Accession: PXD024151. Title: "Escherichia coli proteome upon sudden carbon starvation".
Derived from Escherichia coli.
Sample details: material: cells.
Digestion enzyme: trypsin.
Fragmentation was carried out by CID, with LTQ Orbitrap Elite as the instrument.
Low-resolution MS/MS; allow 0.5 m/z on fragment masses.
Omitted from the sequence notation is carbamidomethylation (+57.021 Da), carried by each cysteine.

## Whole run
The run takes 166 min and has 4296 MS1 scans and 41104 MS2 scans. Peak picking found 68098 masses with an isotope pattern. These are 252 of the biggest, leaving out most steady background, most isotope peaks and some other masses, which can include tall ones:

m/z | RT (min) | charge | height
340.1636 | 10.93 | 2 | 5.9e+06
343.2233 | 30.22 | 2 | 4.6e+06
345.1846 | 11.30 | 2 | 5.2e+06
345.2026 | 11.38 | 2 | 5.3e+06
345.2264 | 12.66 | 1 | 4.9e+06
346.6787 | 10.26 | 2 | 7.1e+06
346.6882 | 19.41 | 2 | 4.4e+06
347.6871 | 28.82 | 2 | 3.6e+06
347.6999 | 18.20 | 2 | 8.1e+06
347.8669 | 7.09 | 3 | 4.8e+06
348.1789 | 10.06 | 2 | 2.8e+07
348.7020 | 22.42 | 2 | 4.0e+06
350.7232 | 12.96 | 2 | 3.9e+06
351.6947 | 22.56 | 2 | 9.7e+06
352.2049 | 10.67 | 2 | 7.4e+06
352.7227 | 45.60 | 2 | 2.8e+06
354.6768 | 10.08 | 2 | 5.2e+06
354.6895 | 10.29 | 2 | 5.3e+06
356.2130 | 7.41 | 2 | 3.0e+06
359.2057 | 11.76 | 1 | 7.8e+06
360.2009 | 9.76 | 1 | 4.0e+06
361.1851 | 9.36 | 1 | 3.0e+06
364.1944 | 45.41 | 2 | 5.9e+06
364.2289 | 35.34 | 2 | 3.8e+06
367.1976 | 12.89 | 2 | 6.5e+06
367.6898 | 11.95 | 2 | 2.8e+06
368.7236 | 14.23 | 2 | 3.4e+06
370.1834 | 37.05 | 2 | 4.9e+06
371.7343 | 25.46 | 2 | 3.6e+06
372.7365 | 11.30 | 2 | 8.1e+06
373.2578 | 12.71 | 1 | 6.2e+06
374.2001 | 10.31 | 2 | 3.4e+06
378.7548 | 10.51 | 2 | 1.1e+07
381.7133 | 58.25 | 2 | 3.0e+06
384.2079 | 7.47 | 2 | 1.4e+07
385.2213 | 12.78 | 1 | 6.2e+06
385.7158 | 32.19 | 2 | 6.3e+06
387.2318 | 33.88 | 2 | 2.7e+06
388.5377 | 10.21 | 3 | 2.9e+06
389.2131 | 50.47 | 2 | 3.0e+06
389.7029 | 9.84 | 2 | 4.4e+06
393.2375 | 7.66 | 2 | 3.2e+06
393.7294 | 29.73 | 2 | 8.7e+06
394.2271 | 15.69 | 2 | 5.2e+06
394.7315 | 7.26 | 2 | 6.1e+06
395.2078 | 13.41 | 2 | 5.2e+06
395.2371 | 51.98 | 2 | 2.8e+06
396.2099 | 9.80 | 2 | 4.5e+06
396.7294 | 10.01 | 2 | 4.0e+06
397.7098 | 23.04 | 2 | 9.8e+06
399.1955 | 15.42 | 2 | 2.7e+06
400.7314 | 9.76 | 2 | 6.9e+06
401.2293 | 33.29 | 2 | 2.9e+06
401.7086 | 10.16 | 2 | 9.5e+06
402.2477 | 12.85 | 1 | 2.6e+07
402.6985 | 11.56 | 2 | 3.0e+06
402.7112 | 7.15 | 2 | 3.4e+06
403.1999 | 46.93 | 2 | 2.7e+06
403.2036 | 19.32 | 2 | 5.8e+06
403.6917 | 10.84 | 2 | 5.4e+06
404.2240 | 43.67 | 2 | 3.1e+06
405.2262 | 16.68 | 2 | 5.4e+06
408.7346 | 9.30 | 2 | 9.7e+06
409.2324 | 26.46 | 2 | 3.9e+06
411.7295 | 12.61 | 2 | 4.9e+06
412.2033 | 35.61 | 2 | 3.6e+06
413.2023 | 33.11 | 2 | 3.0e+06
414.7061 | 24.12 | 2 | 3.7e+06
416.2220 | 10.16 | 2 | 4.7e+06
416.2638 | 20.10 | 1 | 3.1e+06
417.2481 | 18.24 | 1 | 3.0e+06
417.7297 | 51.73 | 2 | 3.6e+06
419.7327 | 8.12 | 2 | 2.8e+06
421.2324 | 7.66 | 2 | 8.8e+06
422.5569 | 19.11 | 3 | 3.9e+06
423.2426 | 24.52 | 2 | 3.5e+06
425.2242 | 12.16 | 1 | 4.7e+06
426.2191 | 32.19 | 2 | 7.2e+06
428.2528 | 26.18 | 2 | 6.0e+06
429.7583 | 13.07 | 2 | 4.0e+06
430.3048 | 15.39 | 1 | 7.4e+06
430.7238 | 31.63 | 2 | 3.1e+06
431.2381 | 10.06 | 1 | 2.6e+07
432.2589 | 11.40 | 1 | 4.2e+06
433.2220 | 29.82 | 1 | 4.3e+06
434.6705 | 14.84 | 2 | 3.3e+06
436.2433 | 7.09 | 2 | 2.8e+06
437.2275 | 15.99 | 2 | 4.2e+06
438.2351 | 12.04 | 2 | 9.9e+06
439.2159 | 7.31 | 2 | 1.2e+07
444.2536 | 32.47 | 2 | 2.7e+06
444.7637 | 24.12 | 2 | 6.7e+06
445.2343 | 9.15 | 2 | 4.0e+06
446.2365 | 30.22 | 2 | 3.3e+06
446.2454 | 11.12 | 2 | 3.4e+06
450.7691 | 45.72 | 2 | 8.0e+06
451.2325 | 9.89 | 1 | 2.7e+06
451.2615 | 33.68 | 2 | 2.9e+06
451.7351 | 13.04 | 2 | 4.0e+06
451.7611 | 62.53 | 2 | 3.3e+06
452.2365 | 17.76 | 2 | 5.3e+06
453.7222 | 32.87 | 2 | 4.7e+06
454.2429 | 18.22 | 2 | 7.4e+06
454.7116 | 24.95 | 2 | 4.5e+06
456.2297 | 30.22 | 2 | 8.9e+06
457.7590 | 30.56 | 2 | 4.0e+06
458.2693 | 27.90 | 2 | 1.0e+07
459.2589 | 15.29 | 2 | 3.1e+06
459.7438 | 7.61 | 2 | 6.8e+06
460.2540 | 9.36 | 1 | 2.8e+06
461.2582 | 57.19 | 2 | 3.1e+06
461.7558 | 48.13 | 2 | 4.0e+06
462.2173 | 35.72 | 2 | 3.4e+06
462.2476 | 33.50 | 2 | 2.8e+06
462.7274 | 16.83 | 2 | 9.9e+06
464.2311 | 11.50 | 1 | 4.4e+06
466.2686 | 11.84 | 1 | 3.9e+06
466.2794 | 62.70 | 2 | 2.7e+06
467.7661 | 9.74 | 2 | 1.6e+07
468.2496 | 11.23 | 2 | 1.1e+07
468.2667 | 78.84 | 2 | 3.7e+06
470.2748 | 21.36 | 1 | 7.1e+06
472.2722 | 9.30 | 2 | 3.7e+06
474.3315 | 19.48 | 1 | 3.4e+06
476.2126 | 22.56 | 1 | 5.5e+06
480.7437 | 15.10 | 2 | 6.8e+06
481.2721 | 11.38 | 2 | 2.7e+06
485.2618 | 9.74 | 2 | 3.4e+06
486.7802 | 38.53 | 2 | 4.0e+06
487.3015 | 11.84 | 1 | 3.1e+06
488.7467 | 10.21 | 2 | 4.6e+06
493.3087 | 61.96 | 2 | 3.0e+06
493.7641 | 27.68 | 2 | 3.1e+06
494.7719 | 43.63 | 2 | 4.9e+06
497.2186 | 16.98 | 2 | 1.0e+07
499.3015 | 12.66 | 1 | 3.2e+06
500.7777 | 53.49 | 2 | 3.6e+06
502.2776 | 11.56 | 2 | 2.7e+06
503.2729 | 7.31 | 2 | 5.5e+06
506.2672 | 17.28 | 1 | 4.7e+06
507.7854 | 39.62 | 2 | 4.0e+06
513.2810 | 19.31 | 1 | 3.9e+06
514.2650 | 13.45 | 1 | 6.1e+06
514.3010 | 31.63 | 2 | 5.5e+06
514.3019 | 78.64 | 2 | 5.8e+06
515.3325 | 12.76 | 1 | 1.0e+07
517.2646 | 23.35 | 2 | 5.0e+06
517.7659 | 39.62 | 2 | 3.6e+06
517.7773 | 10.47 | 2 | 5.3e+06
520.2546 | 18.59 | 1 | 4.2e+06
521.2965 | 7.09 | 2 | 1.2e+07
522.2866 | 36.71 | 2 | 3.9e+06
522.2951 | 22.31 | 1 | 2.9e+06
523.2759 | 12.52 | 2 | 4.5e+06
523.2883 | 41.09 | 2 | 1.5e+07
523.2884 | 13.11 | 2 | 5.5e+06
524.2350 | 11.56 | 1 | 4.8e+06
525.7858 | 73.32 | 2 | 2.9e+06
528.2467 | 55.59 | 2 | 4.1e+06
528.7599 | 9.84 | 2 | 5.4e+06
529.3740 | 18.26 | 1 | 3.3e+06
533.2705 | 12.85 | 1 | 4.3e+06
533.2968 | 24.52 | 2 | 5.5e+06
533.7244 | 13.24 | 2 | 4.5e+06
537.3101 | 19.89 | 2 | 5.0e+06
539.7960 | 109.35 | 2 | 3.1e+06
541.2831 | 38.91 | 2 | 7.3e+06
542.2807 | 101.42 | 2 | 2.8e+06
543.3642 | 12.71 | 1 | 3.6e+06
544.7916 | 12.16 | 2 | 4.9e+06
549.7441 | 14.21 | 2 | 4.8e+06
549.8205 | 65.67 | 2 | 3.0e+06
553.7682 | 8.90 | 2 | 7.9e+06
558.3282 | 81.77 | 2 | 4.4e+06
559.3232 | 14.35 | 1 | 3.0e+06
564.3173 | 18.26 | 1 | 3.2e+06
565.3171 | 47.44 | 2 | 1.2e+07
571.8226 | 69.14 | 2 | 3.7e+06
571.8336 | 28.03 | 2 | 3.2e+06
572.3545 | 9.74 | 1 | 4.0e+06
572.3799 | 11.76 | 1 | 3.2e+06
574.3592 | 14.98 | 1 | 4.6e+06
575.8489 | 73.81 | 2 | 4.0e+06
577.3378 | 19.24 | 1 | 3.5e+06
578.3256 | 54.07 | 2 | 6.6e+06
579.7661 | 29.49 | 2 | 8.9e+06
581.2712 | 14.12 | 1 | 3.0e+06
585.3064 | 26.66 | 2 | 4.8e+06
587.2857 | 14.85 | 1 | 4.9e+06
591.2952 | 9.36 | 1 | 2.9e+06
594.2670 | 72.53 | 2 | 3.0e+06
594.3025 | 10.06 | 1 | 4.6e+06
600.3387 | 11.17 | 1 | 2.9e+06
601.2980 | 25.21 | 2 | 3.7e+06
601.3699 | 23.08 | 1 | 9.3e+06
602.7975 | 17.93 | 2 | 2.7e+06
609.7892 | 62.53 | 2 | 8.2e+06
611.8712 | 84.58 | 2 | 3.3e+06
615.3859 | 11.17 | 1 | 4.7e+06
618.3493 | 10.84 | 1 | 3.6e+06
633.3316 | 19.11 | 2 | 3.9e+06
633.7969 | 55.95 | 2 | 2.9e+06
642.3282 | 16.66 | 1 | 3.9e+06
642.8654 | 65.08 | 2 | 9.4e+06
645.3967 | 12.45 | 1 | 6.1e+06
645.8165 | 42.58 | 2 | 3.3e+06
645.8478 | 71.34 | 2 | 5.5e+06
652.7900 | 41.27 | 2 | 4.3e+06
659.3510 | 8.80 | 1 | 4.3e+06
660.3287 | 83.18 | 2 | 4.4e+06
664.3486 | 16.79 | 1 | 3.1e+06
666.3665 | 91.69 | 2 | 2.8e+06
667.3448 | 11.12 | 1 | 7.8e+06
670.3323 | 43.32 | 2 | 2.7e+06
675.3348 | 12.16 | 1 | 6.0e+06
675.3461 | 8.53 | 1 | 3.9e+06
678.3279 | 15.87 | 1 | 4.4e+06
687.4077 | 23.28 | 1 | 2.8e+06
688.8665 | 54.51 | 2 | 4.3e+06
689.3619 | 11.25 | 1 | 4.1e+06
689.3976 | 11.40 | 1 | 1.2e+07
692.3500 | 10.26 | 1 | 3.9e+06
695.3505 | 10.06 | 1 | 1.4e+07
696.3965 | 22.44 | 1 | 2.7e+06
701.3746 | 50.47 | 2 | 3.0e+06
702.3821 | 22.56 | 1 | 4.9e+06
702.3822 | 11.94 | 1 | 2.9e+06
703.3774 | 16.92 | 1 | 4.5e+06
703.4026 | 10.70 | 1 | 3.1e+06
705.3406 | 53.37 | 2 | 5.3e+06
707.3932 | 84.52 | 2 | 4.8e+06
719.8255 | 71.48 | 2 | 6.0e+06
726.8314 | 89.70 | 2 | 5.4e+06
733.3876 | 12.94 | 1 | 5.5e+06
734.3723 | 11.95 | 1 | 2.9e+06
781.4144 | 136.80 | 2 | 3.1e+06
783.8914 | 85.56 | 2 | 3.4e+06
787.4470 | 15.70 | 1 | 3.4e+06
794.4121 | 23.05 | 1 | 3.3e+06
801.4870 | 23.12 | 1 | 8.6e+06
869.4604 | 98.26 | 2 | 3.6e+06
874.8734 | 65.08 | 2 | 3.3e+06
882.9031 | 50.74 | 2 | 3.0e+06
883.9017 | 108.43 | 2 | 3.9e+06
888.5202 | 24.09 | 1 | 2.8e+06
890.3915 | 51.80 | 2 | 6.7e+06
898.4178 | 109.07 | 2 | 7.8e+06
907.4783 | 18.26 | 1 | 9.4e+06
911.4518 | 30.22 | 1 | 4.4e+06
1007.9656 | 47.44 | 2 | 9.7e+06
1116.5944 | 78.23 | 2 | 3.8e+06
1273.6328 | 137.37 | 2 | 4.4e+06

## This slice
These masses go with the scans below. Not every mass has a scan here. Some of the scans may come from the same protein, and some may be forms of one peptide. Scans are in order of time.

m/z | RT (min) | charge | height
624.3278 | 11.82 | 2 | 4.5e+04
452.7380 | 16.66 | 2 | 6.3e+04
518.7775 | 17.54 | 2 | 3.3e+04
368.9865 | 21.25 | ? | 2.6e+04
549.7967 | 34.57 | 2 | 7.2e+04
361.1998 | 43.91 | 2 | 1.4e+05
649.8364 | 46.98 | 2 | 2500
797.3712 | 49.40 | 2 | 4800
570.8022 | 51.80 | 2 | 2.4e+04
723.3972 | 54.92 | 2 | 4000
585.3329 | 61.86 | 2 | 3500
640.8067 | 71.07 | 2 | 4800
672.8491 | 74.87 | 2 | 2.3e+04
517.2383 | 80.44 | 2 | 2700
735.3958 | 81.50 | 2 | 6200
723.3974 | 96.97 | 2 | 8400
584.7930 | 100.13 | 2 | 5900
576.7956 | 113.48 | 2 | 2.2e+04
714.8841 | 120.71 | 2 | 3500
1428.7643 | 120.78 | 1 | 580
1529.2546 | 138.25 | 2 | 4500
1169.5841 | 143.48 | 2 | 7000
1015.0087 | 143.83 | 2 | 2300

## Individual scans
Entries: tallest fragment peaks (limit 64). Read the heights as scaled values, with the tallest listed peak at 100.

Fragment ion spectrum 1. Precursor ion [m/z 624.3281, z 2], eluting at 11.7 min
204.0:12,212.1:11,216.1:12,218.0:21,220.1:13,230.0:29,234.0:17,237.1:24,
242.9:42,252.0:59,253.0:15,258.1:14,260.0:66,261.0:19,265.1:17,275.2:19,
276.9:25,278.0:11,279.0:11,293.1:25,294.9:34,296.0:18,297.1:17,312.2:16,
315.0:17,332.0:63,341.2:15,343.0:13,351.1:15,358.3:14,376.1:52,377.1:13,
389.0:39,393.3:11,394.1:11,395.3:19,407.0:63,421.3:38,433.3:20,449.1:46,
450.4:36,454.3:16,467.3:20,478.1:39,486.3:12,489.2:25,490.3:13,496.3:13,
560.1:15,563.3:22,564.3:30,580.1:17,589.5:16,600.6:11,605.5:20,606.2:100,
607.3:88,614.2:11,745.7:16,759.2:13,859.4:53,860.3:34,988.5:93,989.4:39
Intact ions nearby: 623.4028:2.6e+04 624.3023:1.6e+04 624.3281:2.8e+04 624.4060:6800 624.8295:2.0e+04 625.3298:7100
Top candidate: MQENQQITKK, 99%
Protein: tRNA-cytidine(32) 2-sulfurtransferase (ttcA, Q8X8Q5)
Peaks accounted for: 988.5: y(8); 260.0: b(2); 859.4: y(7); 376.1: y(3); 242.9: b(2)-NH3; 389.0: b(3); 989.4: y(8) M+1; 860.3: y(7) M+1; 489.2: y(4); 275.2: y(2); 258.1: y(2)-NH3; 377.1: y(3) M+1; 759.2: b(6)

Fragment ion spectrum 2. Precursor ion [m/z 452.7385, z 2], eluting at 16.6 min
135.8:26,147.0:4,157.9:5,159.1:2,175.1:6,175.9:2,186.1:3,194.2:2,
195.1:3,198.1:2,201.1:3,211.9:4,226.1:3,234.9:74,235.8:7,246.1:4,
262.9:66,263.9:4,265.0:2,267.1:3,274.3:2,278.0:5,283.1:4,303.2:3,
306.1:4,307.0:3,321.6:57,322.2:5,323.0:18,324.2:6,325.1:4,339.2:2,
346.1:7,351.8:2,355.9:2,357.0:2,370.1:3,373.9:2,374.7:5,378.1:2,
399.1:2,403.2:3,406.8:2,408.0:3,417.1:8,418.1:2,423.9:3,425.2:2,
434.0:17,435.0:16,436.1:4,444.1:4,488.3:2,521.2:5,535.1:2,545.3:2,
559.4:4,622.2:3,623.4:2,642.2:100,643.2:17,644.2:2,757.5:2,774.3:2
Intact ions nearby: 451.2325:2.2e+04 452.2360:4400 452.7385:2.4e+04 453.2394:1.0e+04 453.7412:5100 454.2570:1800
Top candidate: VYPQAGNR, 99%
Protein: Imidazole glycerol phosphate synthase subunit HisH (hisH, P58237)
Peaks accounted for: 642.2: y(6); 234.9: a(2); 262.9: b(2); 321.6: y(6)^2; 135.8: Y immonium; 643.2: y(6) M+1; 417.1: y(4); 346.1: y(3); 175.1: y(1); 559.4: b(5); 418.1: y(4) M+1; 488.3: b(4)

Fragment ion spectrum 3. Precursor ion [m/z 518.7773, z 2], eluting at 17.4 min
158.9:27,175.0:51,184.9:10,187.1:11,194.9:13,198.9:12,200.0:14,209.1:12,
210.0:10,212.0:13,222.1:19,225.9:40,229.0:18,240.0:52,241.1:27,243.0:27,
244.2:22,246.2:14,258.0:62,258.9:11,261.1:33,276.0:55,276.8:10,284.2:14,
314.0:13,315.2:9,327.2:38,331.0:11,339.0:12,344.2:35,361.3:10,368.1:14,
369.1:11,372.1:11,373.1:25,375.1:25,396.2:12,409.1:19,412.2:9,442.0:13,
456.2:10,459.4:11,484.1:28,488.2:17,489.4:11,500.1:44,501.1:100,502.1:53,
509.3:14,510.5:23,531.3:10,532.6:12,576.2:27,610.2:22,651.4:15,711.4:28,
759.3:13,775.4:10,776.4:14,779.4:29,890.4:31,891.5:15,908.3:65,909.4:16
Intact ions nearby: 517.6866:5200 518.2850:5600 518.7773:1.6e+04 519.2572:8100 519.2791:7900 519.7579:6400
Top candidate: KEQYNLNK, 99%
Protein: tRNA-cytidine(32) 2-sulfurtransferase (ttcA, Q8X8Q5)
Peaks accounted for: 908.3: y(7); 258.0: b(2); 240.0: b(2)-H2O; 261.1: y(2); 890.4: b(7); 779.4: y(6); 488.2: y(4); 909.4: y(7) M+1; 651.4: y(5); 891.5: b(7) M+1; 368.1: b(3)-H2O; 776.4: b(6); 531.3: b(4)-H2O

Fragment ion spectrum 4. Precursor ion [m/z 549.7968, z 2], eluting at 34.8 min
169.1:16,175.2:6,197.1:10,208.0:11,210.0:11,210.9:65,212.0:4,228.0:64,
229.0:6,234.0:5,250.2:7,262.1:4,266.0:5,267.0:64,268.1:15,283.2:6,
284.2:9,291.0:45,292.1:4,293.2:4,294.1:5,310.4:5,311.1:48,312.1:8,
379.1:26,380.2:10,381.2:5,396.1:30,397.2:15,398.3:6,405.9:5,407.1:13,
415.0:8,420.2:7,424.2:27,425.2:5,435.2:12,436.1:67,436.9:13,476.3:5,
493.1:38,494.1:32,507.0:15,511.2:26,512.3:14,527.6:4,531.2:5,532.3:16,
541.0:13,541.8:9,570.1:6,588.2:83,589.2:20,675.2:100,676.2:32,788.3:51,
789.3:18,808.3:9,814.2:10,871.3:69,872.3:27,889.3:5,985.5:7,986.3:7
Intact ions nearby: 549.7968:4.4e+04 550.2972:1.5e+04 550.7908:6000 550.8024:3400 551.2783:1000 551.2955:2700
Top candidate: LNT(-h2o)LSPAEGSK, 90%
Protein: Large ribosomal subunit protein uL15 (rplO, P02413)
Peaks accounted for: 675.2: y(7); 588.2: y(6); 871.3: y(9); 436.1: y(9)^2; 210.9: b(2)-NH3; 228.0: b(2); 788.3: y(8); 311.1: b(3); 291.0: y(3); 493.1: y(10)^2 or b(5)-H2O; 676.2: y(7) M+1; 396.1: a(4); 424.2: b(4); 872.3: y(9) M+1; 511.2: b(5); 589.2: y(6) M+1; 789.3: y(8) M+1; 541.0: p-H2O^2; 407.1: b(4)-NH3; 210.0: b(2)-H2O; 808.3: b(8); 985.5: y(10); 420.2: y(4); 283.2: a(3); 570.1: y(6)-H2O; 425.2: b(4) M+1; 294.1: b(3)-NH3; 234.0: y(2)

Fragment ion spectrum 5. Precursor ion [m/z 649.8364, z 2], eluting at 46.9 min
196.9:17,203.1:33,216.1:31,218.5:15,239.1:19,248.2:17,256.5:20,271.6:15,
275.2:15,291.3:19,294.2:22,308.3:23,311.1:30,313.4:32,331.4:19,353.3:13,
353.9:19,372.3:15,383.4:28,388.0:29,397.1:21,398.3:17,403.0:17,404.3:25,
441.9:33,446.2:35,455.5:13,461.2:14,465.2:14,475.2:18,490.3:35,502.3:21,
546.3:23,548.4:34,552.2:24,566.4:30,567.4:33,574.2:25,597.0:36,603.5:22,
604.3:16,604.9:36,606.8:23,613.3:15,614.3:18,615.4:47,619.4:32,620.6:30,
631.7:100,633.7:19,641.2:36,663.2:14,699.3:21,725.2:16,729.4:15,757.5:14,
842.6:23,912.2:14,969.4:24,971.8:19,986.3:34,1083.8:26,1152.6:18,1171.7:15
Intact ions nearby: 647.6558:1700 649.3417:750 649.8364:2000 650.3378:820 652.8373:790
Top candidate: KSPPADEVGSGAIA, 99%
Protein: DNA topoisomerase 3 (topB, P14294)
Peaks accounted for: 641.2: p-H2O^2; 986.3: y(11); 203.1: y(2); 216.1: b(2); 574.2: y(7); 331.4: y(4); 1152.6: y(13)-H2O; 475.2: y(6); 725.2: b(7)

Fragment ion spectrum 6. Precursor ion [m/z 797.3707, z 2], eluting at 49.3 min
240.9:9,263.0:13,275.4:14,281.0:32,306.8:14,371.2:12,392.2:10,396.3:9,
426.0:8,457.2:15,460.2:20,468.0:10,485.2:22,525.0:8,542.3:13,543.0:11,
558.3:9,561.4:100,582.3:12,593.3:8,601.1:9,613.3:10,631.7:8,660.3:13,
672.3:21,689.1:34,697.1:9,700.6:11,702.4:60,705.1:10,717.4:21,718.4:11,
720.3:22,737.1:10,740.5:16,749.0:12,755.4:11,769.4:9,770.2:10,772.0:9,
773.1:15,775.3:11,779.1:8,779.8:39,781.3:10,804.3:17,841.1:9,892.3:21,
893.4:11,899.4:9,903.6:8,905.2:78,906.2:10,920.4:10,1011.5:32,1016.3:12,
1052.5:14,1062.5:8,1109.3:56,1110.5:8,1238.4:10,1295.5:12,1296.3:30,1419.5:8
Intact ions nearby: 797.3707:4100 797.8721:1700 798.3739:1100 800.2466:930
Top candidate: NPSGEGFTSGVTNNGR, 99%
Protein: Outer membrane porin C (ompC, P06996)
Peaks accounted for: 561.4: y(5); 905.2: y(9); 1109.3: y(11); 689.1: b(7); 281.0: b(3)-H2O; 485.2: b(5); 672.3: b(7)-NH3; 717.4: y(7); 460.2: y(4); 804.3: y(8); 740.5: y(15)^2; 457.2: a(5); 1052.5: y(10); 660.3: y(6); 542.3: b(6); 1295.5: y(13); 718.4: y(7) M+1; 906.2: y(9) M+1; 1238.4: y(12); 468.0: b(5)-NH3; 1110.5: y(11) M+1; 1419.5: b(15); 525.0: b(6)-NH3

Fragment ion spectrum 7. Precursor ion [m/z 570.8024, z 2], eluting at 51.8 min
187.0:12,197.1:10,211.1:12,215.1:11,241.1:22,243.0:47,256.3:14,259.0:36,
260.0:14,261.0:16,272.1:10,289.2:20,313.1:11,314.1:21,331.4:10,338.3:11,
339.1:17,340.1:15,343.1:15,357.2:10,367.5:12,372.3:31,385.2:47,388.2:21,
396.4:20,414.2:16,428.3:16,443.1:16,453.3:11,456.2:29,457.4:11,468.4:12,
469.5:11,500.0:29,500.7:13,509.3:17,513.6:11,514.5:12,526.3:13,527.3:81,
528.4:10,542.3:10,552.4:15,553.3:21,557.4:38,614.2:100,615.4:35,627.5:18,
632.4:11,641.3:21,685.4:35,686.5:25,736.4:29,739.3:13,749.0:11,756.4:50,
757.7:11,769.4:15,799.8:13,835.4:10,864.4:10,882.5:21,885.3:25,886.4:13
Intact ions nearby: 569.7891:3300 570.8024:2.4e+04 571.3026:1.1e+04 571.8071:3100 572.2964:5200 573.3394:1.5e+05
Top candidate: AAIEAAGGKIEE(-h2o), 45%; or AAIEAAGGKIE(-h2o)E, 45%
The doubt is over which residue is modified.
Protein: Large ribosomal subunit protein uL15 (rplO, P02413)
Fragments explained for the first candidate: 614.2: y(6); 527.3: b(6); 756.4: y(8); 385.2: b(4); 557.4: y(5); 259.0: y(2); 685.4: y(7); 372.3: y(3); 456.2: b(5); 500.0: y(10)^2; 885.3: y(9); 241.1: y(2)-H2O; 882.5: b(10); 641.3: b(8); 509.3: b(6)-H2O; 428.3: a(5); 769.4: b(9); 256.3: b(3); 886.4: y(9) M+1; 457.4: b(5) M+1; 357.2: a(4); 528.4: b(6) M+1

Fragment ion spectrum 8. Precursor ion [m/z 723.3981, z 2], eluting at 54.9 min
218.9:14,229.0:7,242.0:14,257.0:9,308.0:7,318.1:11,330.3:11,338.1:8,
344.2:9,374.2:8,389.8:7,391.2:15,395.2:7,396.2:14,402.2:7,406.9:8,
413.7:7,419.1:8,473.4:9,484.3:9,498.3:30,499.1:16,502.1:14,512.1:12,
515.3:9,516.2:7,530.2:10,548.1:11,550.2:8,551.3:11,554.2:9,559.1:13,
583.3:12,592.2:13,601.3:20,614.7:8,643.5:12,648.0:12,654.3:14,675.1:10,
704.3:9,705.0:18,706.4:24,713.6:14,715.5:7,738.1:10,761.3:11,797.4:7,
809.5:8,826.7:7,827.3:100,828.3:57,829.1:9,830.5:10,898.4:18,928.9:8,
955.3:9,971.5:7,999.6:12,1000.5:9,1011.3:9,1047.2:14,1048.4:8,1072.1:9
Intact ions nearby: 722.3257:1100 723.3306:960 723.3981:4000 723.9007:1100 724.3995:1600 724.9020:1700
Top candidate: SMVETAPSKIQVR, 99%
Protein: Phosphate import ATP-binding protein PstB (pstB, P0AAH2)
Peaks accounted for: 827.3: y(7); 828.3: y(7) M+1; 498.3: y(4)-NH3; 601.3: b(6)-H2O; 898.4: y(8); 218.9: b(2); 999.6: y(9); 643.5: y(5); 548.1: b(5); 318.1: b(3); 530.2: b(5)-H2O; 1000.5: y(9) M+1; 515.3: y(4); 257.0: y(2)-NH3; 419.1: a(4); 402.2: y(3)

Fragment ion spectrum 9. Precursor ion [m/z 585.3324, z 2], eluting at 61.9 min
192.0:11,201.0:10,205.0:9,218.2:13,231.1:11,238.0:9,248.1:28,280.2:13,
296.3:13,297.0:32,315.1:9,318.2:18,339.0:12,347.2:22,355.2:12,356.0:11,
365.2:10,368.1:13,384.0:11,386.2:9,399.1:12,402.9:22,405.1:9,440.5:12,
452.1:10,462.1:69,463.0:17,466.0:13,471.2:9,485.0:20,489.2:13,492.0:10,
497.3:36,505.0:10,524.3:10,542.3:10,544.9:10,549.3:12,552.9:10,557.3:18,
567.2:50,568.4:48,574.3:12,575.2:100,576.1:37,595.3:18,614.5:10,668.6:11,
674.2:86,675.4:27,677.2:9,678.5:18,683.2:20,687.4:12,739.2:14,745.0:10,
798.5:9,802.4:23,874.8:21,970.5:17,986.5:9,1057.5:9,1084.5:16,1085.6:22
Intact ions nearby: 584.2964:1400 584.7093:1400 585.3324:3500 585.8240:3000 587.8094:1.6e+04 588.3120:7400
Top candidate: no reliable match

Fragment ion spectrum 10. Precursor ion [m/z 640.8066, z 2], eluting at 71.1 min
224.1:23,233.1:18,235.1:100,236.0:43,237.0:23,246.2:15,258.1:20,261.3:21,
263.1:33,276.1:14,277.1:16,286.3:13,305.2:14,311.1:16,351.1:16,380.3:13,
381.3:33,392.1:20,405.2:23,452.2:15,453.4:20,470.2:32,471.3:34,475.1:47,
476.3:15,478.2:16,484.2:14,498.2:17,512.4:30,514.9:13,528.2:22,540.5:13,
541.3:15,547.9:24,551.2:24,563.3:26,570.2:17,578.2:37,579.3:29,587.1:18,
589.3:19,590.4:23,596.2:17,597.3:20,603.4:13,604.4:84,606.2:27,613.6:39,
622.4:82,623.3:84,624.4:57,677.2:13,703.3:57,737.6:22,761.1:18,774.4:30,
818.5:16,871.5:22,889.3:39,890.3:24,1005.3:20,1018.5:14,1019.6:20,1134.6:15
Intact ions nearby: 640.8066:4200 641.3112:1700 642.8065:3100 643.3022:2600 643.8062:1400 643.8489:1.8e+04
Top candidate: DFEDAVEKAEK, 99%
Protein: Bifunctional aldehyde-alcohol dehydrogenase AdhE (adhE, P0A9Q8)
Peaks accounted for: 235.1: a(2); 604.4: y(5); 703.3: y(6); 475.1: y(4); 889.3: y(8); 578.2: b(5); 263.1: b(2); 774.4: y(7); 890.3: y(8) M+1; 871.5: y(8)-H2O; 258.1: y(2)-H2O; 392.1: b(3); 1005.3: b(9); 1134.6: b(10); 276.1: y(2); 1018.5: y(9); 677.2: b(6)

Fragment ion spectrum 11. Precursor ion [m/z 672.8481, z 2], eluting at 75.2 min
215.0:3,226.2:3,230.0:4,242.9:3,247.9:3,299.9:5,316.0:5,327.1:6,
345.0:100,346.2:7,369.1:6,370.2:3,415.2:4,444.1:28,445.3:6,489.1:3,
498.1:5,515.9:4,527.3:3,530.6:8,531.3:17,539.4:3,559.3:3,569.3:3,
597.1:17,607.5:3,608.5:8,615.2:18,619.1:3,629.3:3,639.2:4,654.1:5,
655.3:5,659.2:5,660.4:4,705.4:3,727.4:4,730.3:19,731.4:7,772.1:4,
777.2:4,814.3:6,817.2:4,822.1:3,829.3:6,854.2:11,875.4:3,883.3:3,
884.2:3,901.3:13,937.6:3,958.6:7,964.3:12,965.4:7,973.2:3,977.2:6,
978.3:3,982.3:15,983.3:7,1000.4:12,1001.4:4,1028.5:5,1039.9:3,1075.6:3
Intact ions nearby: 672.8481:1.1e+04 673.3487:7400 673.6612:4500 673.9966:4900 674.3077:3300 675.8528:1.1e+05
Top candidate: EAWEVAQSVPTK, 99%
Protein: Multifunctional CCA protein (cca, P06961)
Peaks accounted for: 345.0: y(3); 444.1: y(4); 730.3: y(7); 615.2: b(5); 531.3: y(5); 597.1: b(5)-H2O; 982.3: b(9)-H2O; 901.3: b(8); 1000.4: b(9); 731.4: y(7) M+1; 369.1: b(3)-H2O; 327.1: y(3)-H2O; 829.3: y(8); 814.3: b(7); 498.1: b(4)-H2O; 230.0: y(2)-H2O; 1001.4: b(9) M+1; 415.2: y(8)^2; 883.3: b(8)-H2O

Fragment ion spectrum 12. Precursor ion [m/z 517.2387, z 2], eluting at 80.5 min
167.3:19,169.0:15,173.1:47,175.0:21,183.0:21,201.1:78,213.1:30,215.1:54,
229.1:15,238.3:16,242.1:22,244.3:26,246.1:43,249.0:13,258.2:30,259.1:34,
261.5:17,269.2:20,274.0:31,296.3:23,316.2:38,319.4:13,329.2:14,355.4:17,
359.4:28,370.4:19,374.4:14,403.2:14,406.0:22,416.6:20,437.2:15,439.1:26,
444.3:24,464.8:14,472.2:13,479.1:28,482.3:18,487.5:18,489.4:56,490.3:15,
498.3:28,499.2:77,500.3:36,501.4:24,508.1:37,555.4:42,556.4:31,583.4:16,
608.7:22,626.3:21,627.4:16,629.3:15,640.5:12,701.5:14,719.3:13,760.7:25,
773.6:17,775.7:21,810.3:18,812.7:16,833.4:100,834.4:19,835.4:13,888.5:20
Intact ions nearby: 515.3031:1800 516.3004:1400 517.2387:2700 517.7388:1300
Top candidate: AEDYFFNK, 98%
Protein: N-acetylneuraminate epimerase (nanM, Q8X554)
Peaks accounted for: 833.4: y(6); 201.1: b(2); 173.1: a(2); 555.4: y(4); 316.2: b(3); 508.1: p-H2O^2; 479.1: b(4); 626.3: b(5); 834.4: y(6) M+1

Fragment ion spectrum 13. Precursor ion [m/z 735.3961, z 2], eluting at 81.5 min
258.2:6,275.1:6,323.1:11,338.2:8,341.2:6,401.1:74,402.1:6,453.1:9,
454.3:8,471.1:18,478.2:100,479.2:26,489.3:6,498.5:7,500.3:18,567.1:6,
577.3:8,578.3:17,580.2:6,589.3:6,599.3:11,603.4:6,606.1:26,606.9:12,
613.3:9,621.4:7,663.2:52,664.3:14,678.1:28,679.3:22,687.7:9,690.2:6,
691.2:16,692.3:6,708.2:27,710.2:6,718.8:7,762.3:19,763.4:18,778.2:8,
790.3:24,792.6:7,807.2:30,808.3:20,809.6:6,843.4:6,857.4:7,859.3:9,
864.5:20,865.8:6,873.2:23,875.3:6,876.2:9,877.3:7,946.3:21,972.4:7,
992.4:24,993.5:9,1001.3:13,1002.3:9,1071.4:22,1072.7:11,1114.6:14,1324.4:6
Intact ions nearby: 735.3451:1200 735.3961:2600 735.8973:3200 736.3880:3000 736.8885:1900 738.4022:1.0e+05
Top candidate: NGALN(-nh3)AAIVGQPAYK, 70%; or something else, 30%
Protein: Bifunctional aldehyde-alcohol dehydrogenase AdhE (adhE, P0A9Q8), if the peptide is right
Peaks accounted for: 478.2: y(4); 663.2: y(6); 807.2: b(9); 708.2: b(8); 479.2: y(4) M+1; 606.1: y(5); 790.3: b(9)-NH3; 992.4: b(11); 1071.4: b(12)-H2O; 946.3: y(9); 864.5: b(10); 808.3: b(9) M+1; 762.3: y(7); 691.2: b(8)-NH3; 1114.6: y(11); 664.3: y(6) M+1; 606.9: y(5) M+1; 993.5: b(11) M+1; 453.1: b(5); 577.3: b(7)-H2O; 338.2: b(4)-H2O; 857.4: y(8)-H2O; 875.3: y(8); 690.2: b(8)-H2O; 589.3: y(5)-NH3; 692.3: b(8)-NH3 M+1; 567.1: a(7)

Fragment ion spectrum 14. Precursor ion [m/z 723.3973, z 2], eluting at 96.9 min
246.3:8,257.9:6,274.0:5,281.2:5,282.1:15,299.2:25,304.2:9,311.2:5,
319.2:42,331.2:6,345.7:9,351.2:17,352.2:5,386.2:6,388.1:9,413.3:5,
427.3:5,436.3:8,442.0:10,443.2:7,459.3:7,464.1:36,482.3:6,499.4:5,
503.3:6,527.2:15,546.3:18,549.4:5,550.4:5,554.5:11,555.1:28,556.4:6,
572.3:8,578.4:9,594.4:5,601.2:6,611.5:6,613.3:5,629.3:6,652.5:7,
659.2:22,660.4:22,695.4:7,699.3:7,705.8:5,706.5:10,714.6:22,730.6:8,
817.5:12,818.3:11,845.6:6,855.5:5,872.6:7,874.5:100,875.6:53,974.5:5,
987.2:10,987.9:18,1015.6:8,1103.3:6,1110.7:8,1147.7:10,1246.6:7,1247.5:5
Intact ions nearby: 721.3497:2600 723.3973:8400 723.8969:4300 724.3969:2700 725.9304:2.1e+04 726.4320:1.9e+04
Top candidate: QAVCIGSALNITAK, 99%
Protein: Outer membrane lipoprotein RcsF (rcsF, P69411)
Peaks accounted for: 874.5: y(9); 875.6: y(9) M+1; 319.2: y(3); 555.1: b(5)-NH3; 299.2: b(3); 714.6: p-H2O^2; 659.2: y(6) or y(13)^2; 546.3: y(5); 282.1: b(3)-NH3; 817.5: y(8); 554.5: b(5)-H2O; 1147.7: y(11); 572.3: b(5); 730.6: y(7); 1246.6: y(12); 459.3: b(4); 699.3: b(7)-NH3; 629.3: b(6); 601.2: a(6); 281.2: b(3)-H2O; 1247.5: y(12) M+1

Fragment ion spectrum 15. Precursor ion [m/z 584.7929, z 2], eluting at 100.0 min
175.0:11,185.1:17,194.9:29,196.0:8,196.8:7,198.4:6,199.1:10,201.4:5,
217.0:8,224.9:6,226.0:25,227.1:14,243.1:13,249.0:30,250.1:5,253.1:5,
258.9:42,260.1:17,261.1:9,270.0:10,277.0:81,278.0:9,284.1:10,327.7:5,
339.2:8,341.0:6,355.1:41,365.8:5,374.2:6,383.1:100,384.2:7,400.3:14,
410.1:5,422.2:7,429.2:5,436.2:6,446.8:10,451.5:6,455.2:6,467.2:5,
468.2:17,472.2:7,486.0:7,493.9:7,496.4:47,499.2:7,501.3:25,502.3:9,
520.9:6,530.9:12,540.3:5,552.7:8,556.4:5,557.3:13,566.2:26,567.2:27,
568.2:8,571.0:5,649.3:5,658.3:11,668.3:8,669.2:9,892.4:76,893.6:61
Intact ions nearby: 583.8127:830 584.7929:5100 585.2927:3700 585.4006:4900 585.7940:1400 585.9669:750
Top candidate: M(ox)EPFFPSGLK, 99%
Protein: Multidrug efflux pump subunit AcrB (acrB, P31224)
Peaks accounted for: 277.0: b(2); 892.4: y(8); 258.9: b(2)-H2O; 249.0: a(2); 501.3: y(5); 243.1: y(2)-NH3; 446.8: y(8)^2; 502.3: y(5) M+1; 668.3: b(5); 374.2: b(3)

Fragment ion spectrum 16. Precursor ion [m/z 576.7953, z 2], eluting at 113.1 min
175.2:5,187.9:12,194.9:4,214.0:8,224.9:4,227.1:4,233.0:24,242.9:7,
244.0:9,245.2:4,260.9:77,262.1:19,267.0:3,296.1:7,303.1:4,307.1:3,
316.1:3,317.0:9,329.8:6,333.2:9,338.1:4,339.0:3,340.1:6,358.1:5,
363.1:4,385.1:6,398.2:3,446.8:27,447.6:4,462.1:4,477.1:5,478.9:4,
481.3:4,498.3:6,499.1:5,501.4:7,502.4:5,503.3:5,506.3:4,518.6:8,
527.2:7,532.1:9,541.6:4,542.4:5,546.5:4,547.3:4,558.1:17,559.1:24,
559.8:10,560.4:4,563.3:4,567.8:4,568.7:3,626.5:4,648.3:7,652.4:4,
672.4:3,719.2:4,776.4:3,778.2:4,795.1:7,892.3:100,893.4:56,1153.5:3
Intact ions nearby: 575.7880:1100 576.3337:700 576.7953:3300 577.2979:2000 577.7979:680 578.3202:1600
Relative to scan 15, the neutral mass is about 16.00 Da lighter. Recurring here: that scan's y(8) and y(8)^2. Moved by the same mass: that scan's b(2) to 260.9, b(3) to 358.1.
Top candidate: MEPFFPSGLK, 99%
Protein: Multidrug efflux pump subunit AcrB (acrB, P31224)
Peaks accounted for: 892.3: y(8); 260.9: b(2); 893.4: y(8) M+1; 446.8: y(8)^2; 233.0: a(2); 317.0: y(3); 648.3: y(6); 340.1: b(3)-H2O; 477.1: a(4); 358.1: b(3); 778.2: y(7)-NH3

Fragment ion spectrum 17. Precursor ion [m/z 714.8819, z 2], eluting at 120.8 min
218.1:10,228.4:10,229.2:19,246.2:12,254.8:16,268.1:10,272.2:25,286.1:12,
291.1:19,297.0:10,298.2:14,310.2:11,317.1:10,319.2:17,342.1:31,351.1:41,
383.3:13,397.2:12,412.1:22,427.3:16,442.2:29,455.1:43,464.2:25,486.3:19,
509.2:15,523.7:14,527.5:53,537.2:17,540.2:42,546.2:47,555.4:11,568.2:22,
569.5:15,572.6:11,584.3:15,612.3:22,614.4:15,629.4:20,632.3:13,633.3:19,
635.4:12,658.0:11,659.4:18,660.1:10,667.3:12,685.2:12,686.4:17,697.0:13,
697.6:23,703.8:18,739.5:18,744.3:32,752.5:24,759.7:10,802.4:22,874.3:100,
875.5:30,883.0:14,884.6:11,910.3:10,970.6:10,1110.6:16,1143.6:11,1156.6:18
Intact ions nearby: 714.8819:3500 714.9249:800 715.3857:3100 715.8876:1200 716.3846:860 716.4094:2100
Relative to scan 14, this peptide measures about 17.03 Da lighter. The peaks in common include that scan's y(3), y(5) and y(9). Moved by the same mass: scan 14's b(4) to 442.2, b(5) to 555.4, b(6) to 612.3.
Top candidate: (pyro)-QAVCIGSALNITAK, 99%
Protein: Outer membrane lipoprotein RcsF (rcsF, P69411)
Peaks accounted for: 874.3: y(9); 546.2: y(5); 442.2: b(4); 612.3: b(6); 659.4: y(6); 537.2: b(5)-H2O; 319.2: y(3); 1110.6: b(11); 584.3: a(6); 555.4: b(5); 218.1: y(2)

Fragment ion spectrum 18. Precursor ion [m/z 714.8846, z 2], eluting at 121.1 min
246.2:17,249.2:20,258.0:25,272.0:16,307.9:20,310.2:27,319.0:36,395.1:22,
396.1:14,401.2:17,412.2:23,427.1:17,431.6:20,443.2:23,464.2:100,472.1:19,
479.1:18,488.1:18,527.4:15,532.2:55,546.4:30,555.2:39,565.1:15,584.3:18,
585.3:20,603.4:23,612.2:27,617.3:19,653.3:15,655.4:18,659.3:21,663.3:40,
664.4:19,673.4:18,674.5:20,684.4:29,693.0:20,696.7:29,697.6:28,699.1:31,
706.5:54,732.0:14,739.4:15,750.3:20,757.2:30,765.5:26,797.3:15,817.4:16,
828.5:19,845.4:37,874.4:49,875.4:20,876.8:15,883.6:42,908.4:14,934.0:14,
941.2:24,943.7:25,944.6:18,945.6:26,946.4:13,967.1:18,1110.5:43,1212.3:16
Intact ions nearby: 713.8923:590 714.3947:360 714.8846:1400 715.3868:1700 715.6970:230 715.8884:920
Same precursor as scan 17 and at about the same time. Shared peaks include scan 17's b(5), b(6), b(11), y(3), y(5), y(6) and y(9).
Top candidate: (pyro)-QAVCIGSALNITAK, 90%
Protein: Outer membrane lipoprotein RcsF (rcsF, P69411)
Peaks accounted for: 874.4: y(9); 1110.5: b(11); 883.6: b(9); 555.2: b(5); 319.0: y(3); 699.1: b(7); 546.4: y(5); 612.2: b(6); 659.3: y(6); 875.4: y(9) M+1; 584.3: a(6); 817.4: y(8)

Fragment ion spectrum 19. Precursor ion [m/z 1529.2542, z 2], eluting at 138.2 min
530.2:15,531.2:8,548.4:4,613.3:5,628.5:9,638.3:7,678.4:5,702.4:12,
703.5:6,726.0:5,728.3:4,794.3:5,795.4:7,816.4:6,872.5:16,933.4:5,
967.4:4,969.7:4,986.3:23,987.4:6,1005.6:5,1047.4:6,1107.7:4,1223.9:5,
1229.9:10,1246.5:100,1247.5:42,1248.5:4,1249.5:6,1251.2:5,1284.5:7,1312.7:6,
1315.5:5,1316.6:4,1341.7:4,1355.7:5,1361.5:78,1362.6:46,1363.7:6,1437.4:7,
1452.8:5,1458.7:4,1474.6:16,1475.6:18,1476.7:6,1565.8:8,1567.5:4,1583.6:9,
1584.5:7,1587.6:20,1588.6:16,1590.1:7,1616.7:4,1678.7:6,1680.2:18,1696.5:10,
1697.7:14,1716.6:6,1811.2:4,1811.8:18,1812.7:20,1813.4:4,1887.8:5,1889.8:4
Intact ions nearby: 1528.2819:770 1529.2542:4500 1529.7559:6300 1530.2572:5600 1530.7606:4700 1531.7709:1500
Top candidate: DLTINALAQDDNGEIIDPYNGLGDLQNR, 90%
Protein: Multifunctional CCA protein (cca, P06961)
Peaks accounted for: 1246.5: y(11); 1361.5: y(12); 1362.6: y(12) M+1; 1247.5: y(11) M+1; 986.3: y(9); 1812.7: b(17) M+1; 1587.6: y(14); 1811.8: b(17); 1475.6: y(13) M+1; 1474.6: y(13); 1588.6: y(14) M+1; 872.5: y(8); 530.2: y(4); 702.4: y(6); 1696.5: b(16); 1583.6: b(15); 1565.8: b(15)-H2O; 1284.5: b(12); 795.4: b(8)-NH3; 1584.5: b(15) M+1; 1678.7: b(16)-H2O; 987.4: y(9) M+1; 703.5: y(6) M+1; 1887.8: y(17); 1251.2: y(23)^2; 1341.7: b(13)

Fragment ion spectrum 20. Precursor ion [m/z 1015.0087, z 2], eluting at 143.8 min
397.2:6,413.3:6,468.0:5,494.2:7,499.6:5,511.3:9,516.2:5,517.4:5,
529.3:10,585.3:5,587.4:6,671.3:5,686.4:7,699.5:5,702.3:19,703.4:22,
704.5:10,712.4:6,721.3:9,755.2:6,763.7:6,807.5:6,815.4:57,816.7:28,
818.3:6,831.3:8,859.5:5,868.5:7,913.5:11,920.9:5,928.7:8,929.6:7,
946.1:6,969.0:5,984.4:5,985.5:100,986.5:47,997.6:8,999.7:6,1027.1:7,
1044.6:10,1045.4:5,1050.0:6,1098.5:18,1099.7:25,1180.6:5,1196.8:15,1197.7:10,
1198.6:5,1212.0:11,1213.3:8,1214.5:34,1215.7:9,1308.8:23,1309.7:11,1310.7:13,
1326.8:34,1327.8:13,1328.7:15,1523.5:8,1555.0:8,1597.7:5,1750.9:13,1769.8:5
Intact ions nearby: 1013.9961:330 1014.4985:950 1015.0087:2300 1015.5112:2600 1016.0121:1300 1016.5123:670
Top candidate: SEESNGVDLLGIIDEDVPK, 90%
Protein: Imidazole glycerol phosphate synthase subunit HisH (hisH, P58237)
Peaks accounted for: 985.5: y(9); 815.4: y(7); 986.5: y(9) M+1; 1214.5: b(12); 1326.8: y(12); 1308.8: y(12)-H2O; 703.4: b(7); 702.3: y(6); 1098.5: y(10); 1196.8: b(12)-H2O; 1310.7: b(13)-NH3; 1212.0: y(11); 913.5: b(9)-H2O; 704.5: b(7) M+1; 1044.6: b(10); 529.3: b(5)-H2O; 1215.7: b(12) M+1; 928.7: y(8); 686.4: b(7)-NH3; 818.3: b(8); 587.4: y(5); 1045.4: b(10) M+1

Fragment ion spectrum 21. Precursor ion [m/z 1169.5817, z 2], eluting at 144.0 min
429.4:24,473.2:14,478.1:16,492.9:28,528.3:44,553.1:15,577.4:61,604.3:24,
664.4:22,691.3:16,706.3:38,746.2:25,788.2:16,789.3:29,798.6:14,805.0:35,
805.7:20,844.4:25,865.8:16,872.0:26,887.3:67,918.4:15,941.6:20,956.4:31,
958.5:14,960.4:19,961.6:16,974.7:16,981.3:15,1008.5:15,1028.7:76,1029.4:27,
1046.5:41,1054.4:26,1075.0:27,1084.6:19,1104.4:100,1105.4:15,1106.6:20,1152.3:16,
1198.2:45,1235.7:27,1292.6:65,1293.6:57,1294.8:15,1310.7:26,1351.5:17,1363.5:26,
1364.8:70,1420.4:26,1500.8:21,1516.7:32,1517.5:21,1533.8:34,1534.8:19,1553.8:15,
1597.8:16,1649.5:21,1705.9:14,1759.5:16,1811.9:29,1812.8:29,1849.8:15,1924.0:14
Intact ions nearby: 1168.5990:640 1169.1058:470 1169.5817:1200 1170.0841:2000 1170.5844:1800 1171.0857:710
Top candidate: TAQQVYNGLAGMWLVEDEVSK, 99%
Protein: Cell division protein FtsP (ftsP, P26648)
Peaks accounted for: 1104.4: y(9); 1292.6: y(11); 577.4: y(5); 1293.6: y(11) M+1; 528.3: b(5); 1046.5: b(10); 706.3: y(6); 1533.8: y(14); 1516.7: b(14)-NH3 or y(14)-NH3; 1029.4: b(10)-NH3; 1235.7: y(10); 1363.5: y(12); 844.4: b(8)-H2O; 429.4: b(4); 1534.8: y(14) M+1; 788.2: b(7)-NH3 or y(7)-NH3; 691.3: b(6); 918.4: y(8); 1105.4: y(9) M+1; 958.5: b(9)-NH3

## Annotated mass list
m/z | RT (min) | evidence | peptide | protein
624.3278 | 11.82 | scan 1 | MQENQQITKK | ttcA
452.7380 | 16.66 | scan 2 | VYPQAGNR | hisH
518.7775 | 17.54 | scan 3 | KEQYNLNK | ttcA
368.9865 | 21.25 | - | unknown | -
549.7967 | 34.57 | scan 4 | LNT(-h2o)LSPAEGSK | rplO
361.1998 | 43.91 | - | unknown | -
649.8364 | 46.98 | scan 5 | KSPPADEVGSGAIA | topB
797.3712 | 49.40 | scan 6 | NPSGEGFTSGVTNNGR | ompC
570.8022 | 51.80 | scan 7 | AAIEAAGGKIEE(-h2o) (site uncertain) | rplO
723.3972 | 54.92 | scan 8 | SMVETAPSKIQVR | pstB
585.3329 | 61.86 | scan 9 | unknown | -
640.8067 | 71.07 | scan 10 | DFEDAVEKAEK | adhE
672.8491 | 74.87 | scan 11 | EAWEVAQSVPTK | cca
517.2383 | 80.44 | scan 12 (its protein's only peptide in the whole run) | AEDYFFNK | nanM (rests on one peptide)
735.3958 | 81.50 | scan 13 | NGALN(-nh3)AAIVGQPAYK (uncertain) | adhE, if the peptide is right
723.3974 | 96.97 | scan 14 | QAVCIGSALNITAK | rcsF
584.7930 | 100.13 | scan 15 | M(ox)EPFFPSGLK | acrB
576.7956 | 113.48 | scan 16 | MEPFFPSGLK | acrB
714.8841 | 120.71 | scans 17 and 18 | (pyro)-QAVCIGSALNITAK | rcsF
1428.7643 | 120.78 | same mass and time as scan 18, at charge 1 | (pyro)-QAVCIGSALNITAK | rcsF
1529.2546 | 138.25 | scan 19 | DLTINALAQDDNGEIIDPYNGLGDLQNR | cca
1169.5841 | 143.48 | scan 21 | TAQQVYNGLAGMWLVEDEVSK | ftsP
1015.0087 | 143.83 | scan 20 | SEESNGVDLLGIIDEDVPK | hisH

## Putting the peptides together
- Scans 1 and 3: 2 peptides of tRNA-cytidine(32) 2-sulfurtransferase (ttcA, Q8X8Q5). These scans cover residues 1-17 of its 311 residues.
- Scans 2 and 20: 2 peptides of Imidazole glycerol phosphate synthase subunit HisH (hisH, P58237). These scans cover residues 87-105 and 121-128 of its 196 residues.
- Scans 4 and 7: 2 peptides of Large ribosomal subunit protein uL15 (rplO, P02413). These scans cover residues 3-13 and 133-144 of its 144 residues.
- Scans 11 and 19: 2 peptides of Multifunctional CCA protein (cca, P06961). These scans cover residues 92-119 and 365-376 of its 412 residues.